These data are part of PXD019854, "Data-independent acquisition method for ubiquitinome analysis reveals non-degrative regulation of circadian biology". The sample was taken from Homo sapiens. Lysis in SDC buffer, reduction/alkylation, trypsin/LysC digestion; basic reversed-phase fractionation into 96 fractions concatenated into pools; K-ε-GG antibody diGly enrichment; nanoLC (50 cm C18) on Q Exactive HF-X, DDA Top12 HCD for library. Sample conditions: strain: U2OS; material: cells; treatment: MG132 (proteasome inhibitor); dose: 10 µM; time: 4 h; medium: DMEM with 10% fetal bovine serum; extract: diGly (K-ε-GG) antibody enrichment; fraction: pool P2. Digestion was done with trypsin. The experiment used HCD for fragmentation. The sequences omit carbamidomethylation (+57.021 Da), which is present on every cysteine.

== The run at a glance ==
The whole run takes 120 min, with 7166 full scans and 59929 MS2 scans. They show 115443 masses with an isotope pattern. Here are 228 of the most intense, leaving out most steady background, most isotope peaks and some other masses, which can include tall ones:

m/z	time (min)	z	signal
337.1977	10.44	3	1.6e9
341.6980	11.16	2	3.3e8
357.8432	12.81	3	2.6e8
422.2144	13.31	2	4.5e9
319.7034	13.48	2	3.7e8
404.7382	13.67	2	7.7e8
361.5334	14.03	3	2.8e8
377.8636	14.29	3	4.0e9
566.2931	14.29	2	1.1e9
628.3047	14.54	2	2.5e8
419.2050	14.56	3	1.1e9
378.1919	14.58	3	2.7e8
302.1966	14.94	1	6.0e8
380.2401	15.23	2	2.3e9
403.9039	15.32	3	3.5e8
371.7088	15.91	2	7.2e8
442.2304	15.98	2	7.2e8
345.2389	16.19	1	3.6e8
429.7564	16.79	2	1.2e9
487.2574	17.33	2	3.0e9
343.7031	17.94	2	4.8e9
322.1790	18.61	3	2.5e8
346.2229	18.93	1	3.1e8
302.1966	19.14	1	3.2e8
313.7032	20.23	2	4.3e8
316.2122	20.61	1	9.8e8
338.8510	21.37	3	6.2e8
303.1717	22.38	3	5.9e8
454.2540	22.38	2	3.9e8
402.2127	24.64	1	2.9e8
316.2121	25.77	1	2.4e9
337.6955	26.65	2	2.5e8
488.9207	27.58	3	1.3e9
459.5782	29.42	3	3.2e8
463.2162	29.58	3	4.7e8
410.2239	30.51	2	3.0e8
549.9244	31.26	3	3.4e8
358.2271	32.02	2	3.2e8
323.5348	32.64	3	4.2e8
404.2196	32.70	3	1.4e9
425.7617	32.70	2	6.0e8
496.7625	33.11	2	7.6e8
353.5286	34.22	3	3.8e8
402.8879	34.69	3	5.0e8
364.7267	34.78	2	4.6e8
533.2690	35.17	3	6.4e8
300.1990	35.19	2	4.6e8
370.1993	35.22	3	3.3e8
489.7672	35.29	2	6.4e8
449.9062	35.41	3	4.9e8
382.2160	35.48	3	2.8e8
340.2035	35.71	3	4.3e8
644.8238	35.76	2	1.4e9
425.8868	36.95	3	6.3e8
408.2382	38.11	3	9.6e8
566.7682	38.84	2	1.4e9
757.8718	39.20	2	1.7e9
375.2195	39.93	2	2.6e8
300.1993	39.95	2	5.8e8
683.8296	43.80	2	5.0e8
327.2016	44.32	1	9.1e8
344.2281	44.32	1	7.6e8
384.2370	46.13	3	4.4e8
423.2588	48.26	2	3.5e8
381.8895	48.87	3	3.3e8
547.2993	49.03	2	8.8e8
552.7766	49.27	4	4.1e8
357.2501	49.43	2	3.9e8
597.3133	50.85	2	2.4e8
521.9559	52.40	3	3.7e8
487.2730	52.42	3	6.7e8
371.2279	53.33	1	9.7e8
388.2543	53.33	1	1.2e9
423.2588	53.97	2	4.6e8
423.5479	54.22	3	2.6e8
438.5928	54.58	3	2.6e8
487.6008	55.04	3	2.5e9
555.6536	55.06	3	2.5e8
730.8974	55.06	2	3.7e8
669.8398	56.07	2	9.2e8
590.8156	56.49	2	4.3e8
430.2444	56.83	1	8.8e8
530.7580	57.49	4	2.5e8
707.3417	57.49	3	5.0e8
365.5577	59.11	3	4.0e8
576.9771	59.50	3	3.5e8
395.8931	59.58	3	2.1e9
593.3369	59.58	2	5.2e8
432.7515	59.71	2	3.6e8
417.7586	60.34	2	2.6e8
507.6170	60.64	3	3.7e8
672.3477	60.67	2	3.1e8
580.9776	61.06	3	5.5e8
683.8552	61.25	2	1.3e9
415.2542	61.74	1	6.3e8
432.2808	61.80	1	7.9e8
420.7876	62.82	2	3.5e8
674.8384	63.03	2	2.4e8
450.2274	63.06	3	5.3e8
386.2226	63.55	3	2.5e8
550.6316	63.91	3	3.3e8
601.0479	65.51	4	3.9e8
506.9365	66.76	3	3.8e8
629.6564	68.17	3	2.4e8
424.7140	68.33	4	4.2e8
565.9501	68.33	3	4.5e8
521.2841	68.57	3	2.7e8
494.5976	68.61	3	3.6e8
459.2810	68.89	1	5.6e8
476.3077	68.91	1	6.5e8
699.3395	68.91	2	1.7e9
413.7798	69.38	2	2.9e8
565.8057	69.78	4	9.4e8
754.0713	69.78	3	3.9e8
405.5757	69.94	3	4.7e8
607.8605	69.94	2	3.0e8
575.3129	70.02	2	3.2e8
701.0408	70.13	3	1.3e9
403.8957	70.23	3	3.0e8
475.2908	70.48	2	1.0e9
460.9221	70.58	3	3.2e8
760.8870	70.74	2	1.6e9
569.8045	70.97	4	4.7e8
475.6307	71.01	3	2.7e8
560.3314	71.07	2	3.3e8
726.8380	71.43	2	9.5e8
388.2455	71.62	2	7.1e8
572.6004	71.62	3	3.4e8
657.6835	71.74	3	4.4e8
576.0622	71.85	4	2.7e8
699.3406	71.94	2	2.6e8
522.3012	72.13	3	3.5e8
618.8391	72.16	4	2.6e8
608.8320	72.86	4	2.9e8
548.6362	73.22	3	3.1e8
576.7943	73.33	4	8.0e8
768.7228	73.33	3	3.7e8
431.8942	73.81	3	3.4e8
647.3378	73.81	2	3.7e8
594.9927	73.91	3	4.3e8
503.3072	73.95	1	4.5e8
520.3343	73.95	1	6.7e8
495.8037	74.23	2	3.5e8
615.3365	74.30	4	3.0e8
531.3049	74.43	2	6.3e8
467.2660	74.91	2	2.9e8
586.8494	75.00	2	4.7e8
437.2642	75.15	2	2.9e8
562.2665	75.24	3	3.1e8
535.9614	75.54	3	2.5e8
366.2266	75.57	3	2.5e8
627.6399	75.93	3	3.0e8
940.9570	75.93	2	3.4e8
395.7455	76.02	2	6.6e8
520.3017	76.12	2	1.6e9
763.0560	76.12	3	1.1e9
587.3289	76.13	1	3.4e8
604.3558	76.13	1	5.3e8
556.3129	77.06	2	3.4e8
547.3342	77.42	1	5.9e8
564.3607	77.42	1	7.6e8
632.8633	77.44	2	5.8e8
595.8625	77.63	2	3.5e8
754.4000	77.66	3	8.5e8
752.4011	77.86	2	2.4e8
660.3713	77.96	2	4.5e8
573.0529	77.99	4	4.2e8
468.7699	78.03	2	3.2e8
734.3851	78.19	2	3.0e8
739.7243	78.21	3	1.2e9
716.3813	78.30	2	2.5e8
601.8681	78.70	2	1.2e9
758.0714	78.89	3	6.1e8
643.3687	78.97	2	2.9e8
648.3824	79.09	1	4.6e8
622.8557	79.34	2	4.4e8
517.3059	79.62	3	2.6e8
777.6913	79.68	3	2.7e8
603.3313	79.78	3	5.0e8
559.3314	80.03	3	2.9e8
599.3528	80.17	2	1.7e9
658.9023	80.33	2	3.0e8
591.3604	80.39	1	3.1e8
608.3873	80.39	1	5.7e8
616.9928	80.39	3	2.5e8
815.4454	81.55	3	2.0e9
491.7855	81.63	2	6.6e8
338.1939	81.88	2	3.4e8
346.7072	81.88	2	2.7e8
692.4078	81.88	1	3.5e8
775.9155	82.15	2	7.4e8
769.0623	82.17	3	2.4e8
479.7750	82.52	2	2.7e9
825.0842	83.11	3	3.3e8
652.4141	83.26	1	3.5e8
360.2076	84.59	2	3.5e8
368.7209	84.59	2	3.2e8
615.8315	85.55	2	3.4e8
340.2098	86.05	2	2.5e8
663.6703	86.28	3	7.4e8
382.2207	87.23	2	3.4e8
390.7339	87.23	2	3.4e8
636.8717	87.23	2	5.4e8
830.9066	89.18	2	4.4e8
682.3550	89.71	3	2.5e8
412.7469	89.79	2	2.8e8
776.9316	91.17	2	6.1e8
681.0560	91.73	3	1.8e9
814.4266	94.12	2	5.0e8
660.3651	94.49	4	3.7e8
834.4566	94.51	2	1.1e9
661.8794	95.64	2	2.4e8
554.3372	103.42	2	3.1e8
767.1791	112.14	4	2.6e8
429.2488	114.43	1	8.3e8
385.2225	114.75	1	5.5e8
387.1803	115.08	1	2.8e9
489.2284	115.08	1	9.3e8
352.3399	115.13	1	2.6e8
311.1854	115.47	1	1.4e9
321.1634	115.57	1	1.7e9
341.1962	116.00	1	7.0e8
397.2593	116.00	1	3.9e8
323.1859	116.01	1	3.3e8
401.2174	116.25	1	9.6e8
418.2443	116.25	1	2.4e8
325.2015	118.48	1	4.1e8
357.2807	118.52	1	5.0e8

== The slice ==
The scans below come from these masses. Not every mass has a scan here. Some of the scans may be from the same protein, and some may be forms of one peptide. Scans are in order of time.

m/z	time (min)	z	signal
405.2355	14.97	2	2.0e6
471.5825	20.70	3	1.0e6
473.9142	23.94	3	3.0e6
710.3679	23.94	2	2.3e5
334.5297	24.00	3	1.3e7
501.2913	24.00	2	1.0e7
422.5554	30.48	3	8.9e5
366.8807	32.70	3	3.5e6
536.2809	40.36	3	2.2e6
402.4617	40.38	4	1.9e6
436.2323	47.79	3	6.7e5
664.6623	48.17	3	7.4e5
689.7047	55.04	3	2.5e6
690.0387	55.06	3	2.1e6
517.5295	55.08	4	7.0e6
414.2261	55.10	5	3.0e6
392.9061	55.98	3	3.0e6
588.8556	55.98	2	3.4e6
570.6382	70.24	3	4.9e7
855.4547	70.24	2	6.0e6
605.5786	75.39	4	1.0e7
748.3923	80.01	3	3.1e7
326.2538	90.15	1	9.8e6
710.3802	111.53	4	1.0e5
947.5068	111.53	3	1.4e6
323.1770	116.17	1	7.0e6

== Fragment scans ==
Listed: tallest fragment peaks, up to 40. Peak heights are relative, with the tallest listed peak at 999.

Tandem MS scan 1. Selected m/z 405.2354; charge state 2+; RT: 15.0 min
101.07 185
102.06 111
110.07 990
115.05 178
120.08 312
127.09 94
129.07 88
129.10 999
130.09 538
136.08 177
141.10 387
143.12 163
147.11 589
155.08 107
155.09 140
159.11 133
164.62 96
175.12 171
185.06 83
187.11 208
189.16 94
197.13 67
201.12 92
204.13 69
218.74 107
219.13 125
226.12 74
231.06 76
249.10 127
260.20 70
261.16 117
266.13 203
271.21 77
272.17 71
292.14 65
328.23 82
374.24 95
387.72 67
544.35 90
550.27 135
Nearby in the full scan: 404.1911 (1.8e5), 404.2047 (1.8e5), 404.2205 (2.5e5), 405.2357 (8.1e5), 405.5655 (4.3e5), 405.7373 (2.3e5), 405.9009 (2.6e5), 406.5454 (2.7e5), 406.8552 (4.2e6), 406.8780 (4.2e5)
Possible sequences:
* HQIGNLK (0.98)
Protein: tRNA (cytosine(34)-C(5))-methyltransferase, mitochondrial (NSUN3, Q9H649)
Annotated peaks: 147.11 [y1]; 260.20 [y2]; 374.24 [y3]; 544.35 [y5]; 266.13 [b2]; 550.27 [b5]; 129.10 [y1-H2O]; 130.09 [y1-NH3]; 249.10 [b2-NH3]; 101.07 [Q immonium]; 110.07 [H immonium]

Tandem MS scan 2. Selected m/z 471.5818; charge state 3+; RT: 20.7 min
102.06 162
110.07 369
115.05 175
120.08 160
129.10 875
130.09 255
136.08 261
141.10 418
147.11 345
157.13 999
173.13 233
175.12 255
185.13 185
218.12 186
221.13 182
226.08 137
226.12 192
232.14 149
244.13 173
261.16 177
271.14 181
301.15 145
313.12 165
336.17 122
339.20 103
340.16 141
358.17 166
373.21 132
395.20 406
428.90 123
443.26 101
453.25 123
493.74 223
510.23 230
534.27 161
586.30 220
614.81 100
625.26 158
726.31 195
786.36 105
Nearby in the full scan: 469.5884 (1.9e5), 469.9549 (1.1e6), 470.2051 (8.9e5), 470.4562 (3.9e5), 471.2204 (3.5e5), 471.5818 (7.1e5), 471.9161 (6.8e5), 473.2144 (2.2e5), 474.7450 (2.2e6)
Possible sequences:
* ALK[GG]TVDHCLNK (0.99)
Protein: Nucleolar pre-ribosomal-associated protein 1 (URB1, O60287)
Annotated peaks: 147.11 [y1]; 261.16 [y2]; 534.27 [y4]; 336.17 [y5++]; 786.36 [y6]; 493.74 [y8++]; 614.81 [y9++]; 185.13 [b2]; 129.10 [y1-H2O]; 130.09 [y1-NH3]; 244.13 [y2-NH3]; 157.13 [a2]; 443.26 [K[GG]TV internal]; 110.07 [H immonium]

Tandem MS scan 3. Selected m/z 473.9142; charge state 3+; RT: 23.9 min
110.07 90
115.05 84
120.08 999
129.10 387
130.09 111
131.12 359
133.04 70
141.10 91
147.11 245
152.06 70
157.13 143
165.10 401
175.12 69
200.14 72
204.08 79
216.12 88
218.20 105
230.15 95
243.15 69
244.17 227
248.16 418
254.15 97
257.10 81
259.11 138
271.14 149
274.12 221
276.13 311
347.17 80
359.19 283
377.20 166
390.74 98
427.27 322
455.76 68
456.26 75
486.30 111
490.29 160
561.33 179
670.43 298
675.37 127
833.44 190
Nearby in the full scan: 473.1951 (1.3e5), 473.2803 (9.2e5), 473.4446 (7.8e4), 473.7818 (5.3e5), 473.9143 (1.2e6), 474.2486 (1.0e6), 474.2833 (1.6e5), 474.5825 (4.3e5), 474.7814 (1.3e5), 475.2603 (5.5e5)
Possible sequences:
* LCAK[GG]SANAIETK (0.99)
Protein: Serine/threonine-protein kinase greatwall (MASTL, Q96GX5)
Annotated peaks: 147.11 [y1]; 248.16 [y2]; 377.20 [y3]; 490.29 [y4]; 561.33 [y5]; 675.37 [y6]; 833.44 [y8]; 274.12 [b2]; 129.10 [y1-H2O]; 130.09 [y1-NH3]; 230.15 [y2-H2O]; 359.19 [y3-H2O]; 133.04 [C(cam) immonium]

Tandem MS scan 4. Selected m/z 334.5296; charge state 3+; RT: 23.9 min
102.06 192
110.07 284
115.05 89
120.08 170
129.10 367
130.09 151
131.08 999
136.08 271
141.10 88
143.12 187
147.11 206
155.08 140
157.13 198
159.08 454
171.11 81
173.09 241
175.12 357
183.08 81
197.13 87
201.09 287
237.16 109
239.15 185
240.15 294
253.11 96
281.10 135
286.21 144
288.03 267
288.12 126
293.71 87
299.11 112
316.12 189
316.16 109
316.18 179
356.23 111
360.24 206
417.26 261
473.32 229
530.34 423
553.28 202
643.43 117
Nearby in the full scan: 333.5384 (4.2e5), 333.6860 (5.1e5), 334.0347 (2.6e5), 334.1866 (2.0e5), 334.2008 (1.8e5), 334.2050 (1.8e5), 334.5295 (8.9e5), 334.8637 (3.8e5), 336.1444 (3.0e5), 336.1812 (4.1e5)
Possible sequences:
* SAEAILK[GG]R (0.99)
Protein: Rabankyrin-5 (ANKFY1, Q9P2R3)
Annotated peaks: 175.12 [y1]; 417.26 [y2]; 530.34 [y3]; 643.43 [y4]; 159.08 [b2]; 288.12 [b3]; 131.08 [a2]; 102.06 [E immonium]

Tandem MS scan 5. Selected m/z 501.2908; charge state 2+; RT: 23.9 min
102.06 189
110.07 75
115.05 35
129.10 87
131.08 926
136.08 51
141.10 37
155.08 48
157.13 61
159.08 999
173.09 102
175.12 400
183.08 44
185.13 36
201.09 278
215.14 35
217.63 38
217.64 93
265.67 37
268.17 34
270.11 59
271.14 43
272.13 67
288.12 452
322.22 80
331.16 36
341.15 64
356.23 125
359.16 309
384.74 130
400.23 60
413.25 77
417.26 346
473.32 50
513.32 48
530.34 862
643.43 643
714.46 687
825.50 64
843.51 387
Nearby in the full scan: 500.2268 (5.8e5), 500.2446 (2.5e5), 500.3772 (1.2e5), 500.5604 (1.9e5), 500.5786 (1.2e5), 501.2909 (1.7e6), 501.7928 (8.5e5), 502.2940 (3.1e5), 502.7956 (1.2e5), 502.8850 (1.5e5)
Same neutral mass as scan 4, in a different charge state and at about the same time. The peaks in common include that scan's b2, b3, y1, y2, y3 and y4.
Possible sequences:
* SAEAILK[GG]R (0.99)
Protein: Rabankyrin-5 (ANKFY1, Q9P2R3)
Annotated peaks: 175.12 [y1]; 417.26 [y2]; 530.34 [y3]; 643.43 [y4]; 322.22 [y4++]; 714.46 [y5]; 843.51 [y6]; 159.08 [b2]; 288.12 [b3]; 359.16 [b4]; 400.23 [y2-NH3]; 513.32 [y3-NH3]; 825.50 [y6-H2O]; 413.25 [y6-H2O++]; 270.11 [b3-H2O]; 341.15 [b4-H2O]; 131.08 [a2]; 331.16 [a4]; 157.13 [AI-CO internal]; 173.09 [AE-CO internal]; 183.08 [AE-H2O internal]; 185.13 [AI internal]; 201.09 [AE internal]; 272.13 [AEA internal]; 356.23 [LK[GG] internal]; 102.06 [E immonium]

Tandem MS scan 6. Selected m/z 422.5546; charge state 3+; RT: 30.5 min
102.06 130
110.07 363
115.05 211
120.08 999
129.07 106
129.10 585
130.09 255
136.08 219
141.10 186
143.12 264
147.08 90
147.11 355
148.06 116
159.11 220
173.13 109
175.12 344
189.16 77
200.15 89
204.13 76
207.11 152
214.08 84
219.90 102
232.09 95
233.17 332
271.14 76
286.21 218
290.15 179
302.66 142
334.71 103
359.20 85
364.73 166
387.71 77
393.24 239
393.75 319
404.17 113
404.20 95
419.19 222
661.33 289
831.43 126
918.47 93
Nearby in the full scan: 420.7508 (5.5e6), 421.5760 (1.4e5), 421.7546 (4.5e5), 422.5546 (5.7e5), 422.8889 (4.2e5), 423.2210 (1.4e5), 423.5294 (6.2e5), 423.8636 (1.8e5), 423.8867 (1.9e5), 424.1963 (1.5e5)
Possible sequences:
* IFSSGIK[GG]EDR (0.99)
Protein: Nucleolar pre-ribosomal-associated protein 1 (URB1, O60287)
Annotated peaks: 175.12 [y1]; 290.15 [y2]; 419.19 [y3]; 661.33 [y4]; 387.71 [y5++]; 831.43 [y6]; 918.47 [y7]; 233.17 [a2]; 214.08 [SSG-H2O internal]; 232.09 [SSG internal]; 102.06 [E immonium]; 120.08 [F immonium]

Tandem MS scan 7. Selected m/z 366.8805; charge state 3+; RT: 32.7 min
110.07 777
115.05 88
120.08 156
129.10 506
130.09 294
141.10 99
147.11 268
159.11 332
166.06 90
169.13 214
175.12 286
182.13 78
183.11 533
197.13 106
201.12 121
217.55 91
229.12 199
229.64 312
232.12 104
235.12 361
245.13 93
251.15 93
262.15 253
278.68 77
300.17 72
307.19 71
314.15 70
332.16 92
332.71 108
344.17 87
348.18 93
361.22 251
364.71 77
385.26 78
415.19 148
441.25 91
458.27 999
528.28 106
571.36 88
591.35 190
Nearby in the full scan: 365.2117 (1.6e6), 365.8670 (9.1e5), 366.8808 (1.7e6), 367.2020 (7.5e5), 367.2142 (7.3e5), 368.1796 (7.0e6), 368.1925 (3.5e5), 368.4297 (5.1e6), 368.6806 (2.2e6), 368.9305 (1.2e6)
Possible sequences:
* LDGK[GG]IPVSR (0.99)
Protein: HLA class II histocompatibility antigen, DM alpha chain (HLA-DMA, P28067)
Annotated peaks: 175.12 [y1]; 262.15 [y2]; 361.22 [y3]; 458.27 [y4]; 229.64 [y4++]; 571.36 [y5]; 229.12 [b2]; 528.28 [b4]; 245.13 [y2-NH3]; 441.25 [y4-NH3]; 201.12 [a2]; 415.19 [DGK[GG] internal]

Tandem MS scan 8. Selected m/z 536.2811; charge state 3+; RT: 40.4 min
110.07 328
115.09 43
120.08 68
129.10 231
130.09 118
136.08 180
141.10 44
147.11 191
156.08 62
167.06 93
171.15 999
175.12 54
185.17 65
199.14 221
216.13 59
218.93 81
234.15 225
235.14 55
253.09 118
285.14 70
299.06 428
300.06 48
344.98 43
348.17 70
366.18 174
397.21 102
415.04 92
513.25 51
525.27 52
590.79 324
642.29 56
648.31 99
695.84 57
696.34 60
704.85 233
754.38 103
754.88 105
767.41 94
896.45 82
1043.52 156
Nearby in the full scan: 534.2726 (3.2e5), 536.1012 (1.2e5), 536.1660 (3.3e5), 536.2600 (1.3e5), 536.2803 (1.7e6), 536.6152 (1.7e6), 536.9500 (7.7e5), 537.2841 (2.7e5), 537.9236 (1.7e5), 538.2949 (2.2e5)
Possible sequences:
* VVLDHFEK[GG]QYSK (0.99)
Protein: tRNA (cytosine(34)-C(5))-methyltransferase, mitochondrial (NSUN3, Q9H649)
Annotated peaks: 147.11 [y1]; 234.15 [y2]; 397.21 [y3]; 525.27 [y4]; 767.41 [y5]; 896.45 [y6]; 1043.52 [y7]; 590.79 [y8++]; 648.31 [y9++]; 704.85 [y10++]; 754.38 [y11++]; 199.14 [b2]; 129.10 [y1-H2O]; 130.09 [y1-NH3]; 216.13 [y2-H2O]; 695.84 [y10-H2O++]; 171.15 [a2]; 253.09 [DH internal]; 285.14 [HF internal]; 366.18 [LDH internal]; 513.25 [LDHF internal]; 110.07 [H immonium]; 120.08 [F immonium]; 136.08 [Y immonium]; 696.34 [y10-H2O++ isotope]; 754.88 [y11++ isotope]

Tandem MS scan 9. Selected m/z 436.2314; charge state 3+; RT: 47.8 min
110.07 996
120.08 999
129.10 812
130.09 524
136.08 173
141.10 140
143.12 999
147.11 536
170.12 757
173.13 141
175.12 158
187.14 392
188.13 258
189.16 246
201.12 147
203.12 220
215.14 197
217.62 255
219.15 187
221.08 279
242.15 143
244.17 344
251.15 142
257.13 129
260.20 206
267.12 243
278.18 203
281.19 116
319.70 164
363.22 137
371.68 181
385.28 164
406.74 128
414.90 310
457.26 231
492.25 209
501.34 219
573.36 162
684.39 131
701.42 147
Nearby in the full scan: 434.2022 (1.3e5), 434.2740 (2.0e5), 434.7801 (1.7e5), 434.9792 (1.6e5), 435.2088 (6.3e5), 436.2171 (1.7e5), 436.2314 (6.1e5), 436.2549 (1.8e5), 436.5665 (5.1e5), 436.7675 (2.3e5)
Possible sequences:
* M[Oxidation]FVTSSHLQLK (0.99)
Protein: Nucleolar pre-ribosomal-associated protein 1 (URB1, O60287)
Annotated peaks: 147.11 [y1]; 260.20 [y2]; 501.34 [y4]; 319.70 [y5++]; 363.22 [y6++]; 406.74 [y7++]; 457.26 [y8++]; 129.10 [y1-H2O]; 130.09 [y1-NH3]; 267.12 [a2]; 414.90 [precursor-CH4SO+++]; 110.07 [H immonium]; 120.08 [F immonium]

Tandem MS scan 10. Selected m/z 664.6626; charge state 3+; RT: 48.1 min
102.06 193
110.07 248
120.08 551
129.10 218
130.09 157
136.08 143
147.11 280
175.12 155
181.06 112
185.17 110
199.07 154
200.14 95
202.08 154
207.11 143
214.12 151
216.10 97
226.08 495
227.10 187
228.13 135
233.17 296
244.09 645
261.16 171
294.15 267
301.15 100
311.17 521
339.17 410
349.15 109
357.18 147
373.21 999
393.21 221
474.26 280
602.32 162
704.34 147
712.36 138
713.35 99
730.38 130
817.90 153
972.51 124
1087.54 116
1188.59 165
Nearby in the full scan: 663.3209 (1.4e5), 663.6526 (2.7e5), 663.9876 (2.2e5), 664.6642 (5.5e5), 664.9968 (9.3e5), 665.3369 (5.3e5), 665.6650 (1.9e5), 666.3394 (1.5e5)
Possible sequences:
* ENIVNSFTDK[GG]QQTPEK (0.99)
Protein: Serine/threonine-protein kinase greatwall (MASTL, Q96GX5)
Annotated peaks: 147.11 [y1]; 373.21 [y3]; 474.26 [y4]; 602.32 [y5]; 730.38 [y6]; 972.51 [y7]; 1087.54 [y8]; 1188.59 [y9]; 244.09 [b2]; 357.18 [b3]; 129.10 [y1-H2O]; 130.09 [y1-NH3]; 713.35 [y6-NH3]; 226.08 [b2-H2O]; 339.17 [b3-H2O]; 102.06 [a1]; 216.10 [a2]; 200.14 [NI-CO internal]; 202.08 [NS internal]; 214.12 [VN internal]; 227.10 [PE internal]; 228.13 [NI internal]; 301.15 [VNS internal]; 349.15 [NSF internal]; 120.08 [F immonium]

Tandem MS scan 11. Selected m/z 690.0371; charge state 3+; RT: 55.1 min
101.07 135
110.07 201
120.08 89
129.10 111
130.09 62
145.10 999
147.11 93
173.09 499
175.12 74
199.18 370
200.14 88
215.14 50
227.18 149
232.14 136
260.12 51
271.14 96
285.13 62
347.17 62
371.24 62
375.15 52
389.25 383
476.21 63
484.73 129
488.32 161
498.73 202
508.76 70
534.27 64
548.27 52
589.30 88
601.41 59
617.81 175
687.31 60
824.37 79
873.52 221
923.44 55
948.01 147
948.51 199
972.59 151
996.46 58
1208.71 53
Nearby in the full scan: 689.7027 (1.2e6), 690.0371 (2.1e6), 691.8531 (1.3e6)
Possible sequences:
* TASDLSHFHVVGTNIVK[GG]K as its M+1 isotope (0.99)
Protein: Nucleolar pre-ribosomal-associated protein 1 (URB1, O60287)
Annotated peaks: 147.11 [y1]; 389.25 [y2]; 488.32 [y3]; 601.41 [y4]; 873.52 [y7]; 972.59 [y8]; 1208.71 [y10]; 948.01 [y16++]; 173.09 [b2]; 260.12 [b3]; 375.15 [b4]; 996.46 [b9]; 498.73 [b9++]; 548.27 [b10++]; 129.10 [y1-H2O]; 130.09 [y1-NH3]; 371.24 [y2-H2O]; 145.10 [a2]; 285.13 [HF internal]; 110.07 [H immonium]; 120.08 [F immonium]; 948.51 [y16++ isotope]

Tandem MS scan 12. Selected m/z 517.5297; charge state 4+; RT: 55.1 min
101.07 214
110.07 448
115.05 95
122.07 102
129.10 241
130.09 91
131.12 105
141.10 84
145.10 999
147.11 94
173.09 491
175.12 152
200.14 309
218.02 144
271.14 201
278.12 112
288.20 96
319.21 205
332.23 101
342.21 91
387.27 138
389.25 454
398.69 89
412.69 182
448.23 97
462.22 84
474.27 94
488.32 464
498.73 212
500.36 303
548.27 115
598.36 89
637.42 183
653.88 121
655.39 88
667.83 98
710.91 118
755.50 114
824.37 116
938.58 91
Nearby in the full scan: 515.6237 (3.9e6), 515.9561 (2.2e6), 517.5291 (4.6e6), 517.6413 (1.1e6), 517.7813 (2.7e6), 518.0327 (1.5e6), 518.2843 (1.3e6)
Possible sequences:
* TASDLSHFHVVGTNIVK[GG]K (0.90)
Protein: Nucleolar pre-ribosomal-associated protein 1 (URB1, O60287)
Annotated peaks: 147.11 [y1]; 389.25 [y2]; 488.32 [y3]; 173.09 [b2]; 498.73 [b9++]; 548.27 [b10++]; 129.10 [y1-H2O]; 130.09 [y1-NH3]; 667.83 [b13-H2O++]; 145.10 [a2]; 342.21 [VK[GG] internal]; 110.07 [H immonium]

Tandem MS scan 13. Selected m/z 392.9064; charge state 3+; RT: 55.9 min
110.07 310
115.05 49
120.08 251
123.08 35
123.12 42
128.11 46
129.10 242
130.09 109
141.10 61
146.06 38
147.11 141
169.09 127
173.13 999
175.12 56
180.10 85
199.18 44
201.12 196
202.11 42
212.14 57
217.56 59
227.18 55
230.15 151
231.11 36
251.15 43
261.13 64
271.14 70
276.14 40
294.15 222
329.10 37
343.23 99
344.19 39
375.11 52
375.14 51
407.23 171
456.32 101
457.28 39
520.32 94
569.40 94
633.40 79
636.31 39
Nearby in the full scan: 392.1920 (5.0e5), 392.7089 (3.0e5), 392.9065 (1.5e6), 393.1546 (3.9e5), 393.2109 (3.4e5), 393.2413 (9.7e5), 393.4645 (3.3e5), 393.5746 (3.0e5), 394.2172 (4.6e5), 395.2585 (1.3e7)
Possible sequences:
* SLTK[GG]LLIM[Oxidation]K (0.99)
Protein: Nucleolar pre-ribosomal-associated protein 1 (URB1, O60287)
Annotated peaks: 147.11 [y1]; 294.15 [y2]; 407.23 [y3]; 520.32 [y4]; 633.40 [y5]; 201.12 [b2]; 129.10 [y1-H2O]; 130.09 [y1-NH3]; 230.15 [y2-CH4SO]; 276.14 [y2-H2O]; 343.23 [y3-CH4SO]; 456.32 [y4-CH4SO]; 569.40 [y5-CH4SO]; 173.13 [a2]; 199.18 [LL-CO internal]; 227.18 [LL internal]; 261.13 [IM[Oxidation] internal]; 344.19 [TK[GG] internal]; 457.28 [LTK[GG] internal]

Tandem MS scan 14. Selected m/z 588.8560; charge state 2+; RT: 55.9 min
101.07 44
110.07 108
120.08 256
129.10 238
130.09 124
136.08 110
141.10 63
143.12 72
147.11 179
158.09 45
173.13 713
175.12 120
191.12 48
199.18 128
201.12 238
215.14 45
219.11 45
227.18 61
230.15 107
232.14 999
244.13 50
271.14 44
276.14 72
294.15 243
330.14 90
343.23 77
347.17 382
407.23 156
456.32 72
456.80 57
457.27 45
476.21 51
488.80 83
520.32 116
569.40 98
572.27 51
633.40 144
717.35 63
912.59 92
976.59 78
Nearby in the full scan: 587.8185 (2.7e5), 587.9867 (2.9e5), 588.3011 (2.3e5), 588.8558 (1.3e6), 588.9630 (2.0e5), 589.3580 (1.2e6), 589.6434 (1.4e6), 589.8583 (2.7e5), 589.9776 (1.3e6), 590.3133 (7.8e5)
The same neutral mass as scan 13, in a different charge state and at about the same time. Recurring here: that scan's b2, y1, y2, y3, y4 and y5.
Possible sequences:
* SLTK[GG]LLIM[Oxidation]K (0.99)
Protein: Nucleolar pre-ribosomal-associated protein 1 (URB1, O60287)
Annotated peaks: 147.11 [y1]; 294.15 [y2]; 407.23 [y3]; 520.32 [y4]; 633.40 [y5]; 976.59 [y7]; 488.80 [y7++]; 201.12 [b2]; 129.10 [y1-H2O]; 130.09 [y1-NH3]; 230.15 [y2-CH4SO]; 276.14 [y2-H2O]; 343.23 [y3-CH4SO]; 456.32 [y4-CH4SO]; 569.40 [y5-CH4SO]; 912.59 [y7-CH4SO]; 456.80 [y7-CH4SO++]; 173.13 [a2]; 457.27 [LTK[GG] internal]

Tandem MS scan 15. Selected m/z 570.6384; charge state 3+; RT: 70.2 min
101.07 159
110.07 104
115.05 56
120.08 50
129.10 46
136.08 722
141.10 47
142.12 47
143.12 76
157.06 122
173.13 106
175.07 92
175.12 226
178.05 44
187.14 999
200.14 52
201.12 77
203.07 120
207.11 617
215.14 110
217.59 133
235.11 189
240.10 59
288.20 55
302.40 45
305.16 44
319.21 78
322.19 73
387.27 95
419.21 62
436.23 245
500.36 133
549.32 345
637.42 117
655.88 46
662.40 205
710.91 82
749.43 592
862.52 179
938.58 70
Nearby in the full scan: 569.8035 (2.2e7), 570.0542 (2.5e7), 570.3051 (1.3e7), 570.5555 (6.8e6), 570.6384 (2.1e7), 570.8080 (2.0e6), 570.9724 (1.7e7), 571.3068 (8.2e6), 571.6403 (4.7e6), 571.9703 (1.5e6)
Possible sequences:
* AYEQNK[GG]LSLINFR (0.99)
Protein: Nucleolar pre-ribosomal-associated protein 1 (URB1, O60287)
Annotated peaks: 175.12 [y1]; 322.19 [y2]; 436.23 [y3]; 549.32 [y4]; 662.40 [y5]; 749.43 [y6]; 862.52 [y7]; 235.11 [b2]; 305.16 [y2-NH3]; 419.21 [y3-NH3]; 207.11 [a2]; 173.13 [LS-CO internal]; 201.12 [LS internal]; 101.07 [Q immonium]; 120.08 [F immonium]; 136.08 [Y immonium]

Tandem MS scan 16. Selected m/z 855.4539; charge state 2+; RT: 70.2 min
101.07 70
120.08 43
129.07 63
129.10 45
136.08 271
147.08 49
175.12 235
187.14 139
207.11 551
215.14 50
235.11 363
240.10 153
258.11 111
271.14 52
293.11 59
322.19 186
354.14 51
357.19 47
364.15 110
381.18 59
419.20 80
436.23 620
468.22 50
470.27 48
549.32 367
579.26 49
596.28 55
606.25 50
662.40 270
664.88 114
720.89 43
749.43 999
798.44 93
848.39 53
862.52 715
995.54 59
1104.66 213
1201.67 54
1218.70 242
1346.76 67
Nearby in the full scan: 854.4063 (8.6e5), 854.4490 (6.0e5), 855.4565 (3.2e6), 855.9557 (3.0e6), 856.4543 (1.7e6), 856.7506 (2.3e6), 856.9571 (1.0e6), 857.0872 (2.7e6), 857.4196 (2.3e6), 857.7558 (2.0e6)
Same neutral mass as scan 15, in a different charge state and at about the same time. The peaks in common include scan 15's b2, y1, y2, y3, y4, y5, y6 and y7.
Possible sequences:
* AYEQNK[GG]LSLINFR (0.99)
Protein: Nucleolar pre-ribosomal-associated protein 1 (URB1, O60287)
Annotated peaks: 175.12 [y1]; 322.19 [y2]; 436.23 [y3]; 549.32 [y4]; 662.40 [y5]; 749.43 [y6]; 862.52 [y7]; 1104.66 [y8]; 1218.70 [y9]; 1346.76 [y10]; 235.11 [b2]; 364.15 [b3]; 606.25 [b5]; 848.39 [b6]; 419.20 [y3-NH3]; 1201.67 [y9-NH3]; 664.88 [y10-H2O++]; 207.11 [a2]; 240.10 [EQ-H2O internal]; 258.11 [EQ internal]; 293.11 [YE internal]; 357.19 [NK[GG] internal]; 470.27 [NK[GG]L internal]; 101.07 [Q immonium]; 120.08 [F immonium]; 136.08 [Y immonium]

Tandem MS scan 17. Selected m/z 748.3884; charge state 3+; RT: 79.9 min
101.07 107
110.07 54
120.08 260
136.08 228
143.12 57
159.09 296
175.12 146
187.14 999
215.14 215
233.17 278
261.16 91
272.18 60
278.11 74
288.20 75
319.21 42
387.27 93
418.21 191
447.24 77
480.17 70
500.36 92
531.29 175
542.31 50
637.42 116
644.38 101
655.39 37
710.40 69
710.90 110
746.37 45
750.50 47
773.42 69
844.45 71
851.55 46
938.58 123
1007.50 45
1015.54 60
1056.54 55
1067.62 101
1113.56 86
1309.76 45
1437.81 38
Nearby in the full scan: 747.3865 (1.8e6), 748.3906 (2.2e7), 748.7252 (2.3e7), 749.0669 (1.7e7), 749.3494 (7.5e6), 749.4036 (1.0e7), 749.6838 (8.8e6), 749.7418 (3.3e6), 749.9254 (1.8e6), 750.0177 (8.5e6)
Possible sequences:
* FLWLK[GG]AQEGPDAEIIGGER (0.99)
Protein: Nucleolar pre-ribosomal-associated protein 1 (URB1, O60287)
Annotated peaks: 175.12 [y1]; 418.21 [y4]; 531.29 [y5]; 644.38 [y6]; 773.42 [y7]; 844.45 [y8]; 1056.54 [y10]; 1113.56 [y11]; 261.16 [b2]; 447.24 [b3]; 542.31 [b4-H2O]; 233.17 [a2]; 101.07 [Q immonium]; 120.08 [F immonium]; 159.09 [W immonium]

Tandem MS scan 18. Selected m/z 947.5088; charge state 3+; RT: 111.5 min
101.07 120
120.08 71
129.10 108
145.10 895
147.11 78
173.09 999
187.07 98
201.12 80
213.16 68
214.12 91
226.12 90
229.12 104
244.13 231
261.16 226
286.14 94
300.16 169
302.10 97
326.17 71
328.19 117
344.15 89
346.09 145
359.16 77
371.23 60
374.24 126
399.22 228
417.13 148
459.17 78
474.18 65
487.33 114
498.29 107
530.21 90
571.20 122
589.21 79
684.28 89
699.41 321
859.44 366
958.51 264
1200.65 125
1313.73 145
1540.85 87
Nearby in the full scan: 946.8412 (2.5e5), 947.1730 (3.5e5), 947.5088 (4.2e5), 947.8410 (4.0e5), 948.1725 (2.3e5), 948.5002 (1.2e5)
Possible sequences:
* TAADDDLVADLVVNILK[GG]VCPDLLNK as its M+2 isotope (0.99)
Protein: Nucleolar pre-ribosomal-associated protein 1 (URB1, O60287)
Annotated peaks: 147.11 [y1]; 261.16 [y2]; 374.24 [y3]; 487.33 [y4]; 699.41 [y6]; 859.44 [y7]; 958.51 [y8]; 1200.65 [y9]; 1313.73 [y10]; 1540.85 [y12]; 173.09 [b2]; 244.13 [b3]; 359.16 [b4]; 474.18 [b5]; 589.21 [b6]; 129.10 [y1-H2O]; 226.12 [b3-H2O]; 571.20 [b6-H2O]; 684.28 [b7-H2O]; 145.10 [a2]; 187.07 [AD internal]; 201.12 [DL-CO internal]; 213.16 [LV internal]; 214.12 [VN internal]; 229.12 [DL internal]; 286.14 [VAD internal]; 300.16 [ADL internal]; 302.10 [ADD internal]; 326.17 [PDL internal]; 328.19 [DLV internal]; 344.15 [DDL internal]; 346.09 [DDD internal]; 399.22 [DLVA internal]; 417.13 [ADDD internal]; 459.17 [DDDL internal]

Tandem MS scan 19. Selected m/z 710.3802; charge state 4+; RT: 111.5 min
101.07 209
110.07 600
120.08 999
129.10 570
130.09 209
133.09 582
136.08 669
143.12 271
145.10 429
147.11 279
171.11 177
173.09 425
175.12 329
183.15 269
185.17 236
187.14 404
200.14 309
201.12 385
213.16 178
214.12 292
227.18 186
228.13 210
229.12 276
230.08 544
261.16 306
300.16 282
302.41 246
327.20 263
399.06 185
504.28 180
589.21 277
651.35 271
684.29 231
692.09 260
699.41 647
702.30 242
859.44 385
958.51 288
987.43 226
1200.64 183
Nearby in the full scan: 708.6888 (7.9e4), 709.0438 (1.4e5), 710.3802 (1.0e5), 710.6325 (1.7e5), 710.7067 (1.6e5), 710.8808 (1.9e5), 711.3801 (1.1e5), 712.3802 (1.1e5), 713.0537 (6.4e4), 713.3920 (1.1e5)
Possible sequences:
* TAADDDLVADLVVNILK[GG]VCPDLLNK (0.90)
Protein: Nucleolar pre-ribosomal-associated protein 1 (URB1, O60287)
Annotated peaks: 147.11 [y1]; 261.16 [y2]; 699.41 [y6]; 859.44 [y7]; 958.51 [y8]; 1200.64 [y9]; 173.09 [b2]; 589.21 [b6]; 702.30 [b7]; 987.43 [b10]; 129.10 [y1-H2O]; 130.09 [y1-NH3]; 684.29 [b7-H2O]; 145.10 [a2]; 300.16 [ADL internal]; 327.20 [VNI internal]

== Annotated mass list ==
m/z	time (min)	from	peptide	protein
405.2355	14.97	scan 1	HQIGNLK	NSUN3
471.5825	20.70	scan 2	ALK[GG]TVDHCLNK	URB1
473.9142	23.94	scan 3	LCAK[GG]SANAIETK	MASTL
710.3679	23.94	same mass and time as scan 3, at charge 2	LCAK[GG]SANAIETK	MASTL
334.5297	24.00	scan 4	SAEAILK[GG]R	ANKFY1
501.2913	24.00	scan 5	SAEAILK[GG]R	ANKFY1
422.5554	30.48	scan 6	IFSSGIK[GG]EDR	URB1
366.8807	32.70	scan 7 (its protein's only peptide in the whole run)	LDGK[GG]IPVSR	HLA-DMA (rests on one peptide)
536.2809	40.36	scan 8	VVLDHFEK[GG]QYSK	NSUN3
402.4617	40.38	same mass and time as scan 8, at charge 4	VVLDHFEK[GG]QYSK	NSUN3
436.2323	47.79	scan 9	M[Oxidation]FVTSSHLQLK	URB1
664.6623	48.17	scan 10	ENIVNSFTDK[GG]QQTPEK	MASTL
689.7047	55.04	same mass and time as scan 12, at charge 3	TASDLSHFHVVGTNIVK[GG]K	URB1
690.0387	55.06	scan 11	TASDLSHFHVVGTNIVK[GG]K as its M+1 isotope	URB1
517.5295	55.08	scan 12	TASDLSHFHVVGTNIVK[GG]K	URB1
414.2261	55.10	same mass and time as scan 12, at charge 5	TASDLSHFHVVGTNIVK[GG]K	URB1
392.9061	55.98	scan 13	SLTK[GG]LLIM[Oxidation]K	URB1
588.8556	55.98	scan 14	SLTK[GG]LLIM[Oxidation]K	URB1
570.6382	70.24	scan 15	AYEQNK[GG]LSLINFR	URB1
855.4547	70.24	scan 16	AYEQNK[GG]LSLINFR	URB1
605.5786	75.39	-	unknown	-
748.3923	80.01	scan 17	FLWLK[GG]AQEGPDAEIIGGER	URB1
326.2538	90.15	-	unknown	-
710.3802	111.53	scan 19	TAADDDLVADLVVNILK[GG]VCPDLLNK	URB1
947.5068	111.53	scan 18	TAADDDLVADLVVNILK[GG]VCPDLLNK as its M+2 isotope	URB1
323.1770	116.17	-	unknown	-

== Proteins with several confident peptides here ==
- Scans 1 and 8: 2 peptides of tRNA (cytosine(34)-C(5))-methyltransferase, mitochondrial (NSUN3, Q9H649). These scans cover residues 20-31 and 105-111 of its 340 residues.
- Scans 2, 6, 9, 11, 12, 13, 14, 15, 16, 17, 18 and 19: 8 peptides of Nucleolar pre-ribosomal-associated protein 1 (URB1, O60287). These scans cover residues 109-126, 227-236, 349-373, 466-476, 617-635, 644-663 and 1550-1562 of its 2271 residues.
- Scans 3 and 10: 2 peptides of Serine/threonine-protein kinase greatwall (MASTL, Q96GX5). These scans cover residues 347-358 and 507-522 of its 879 residues.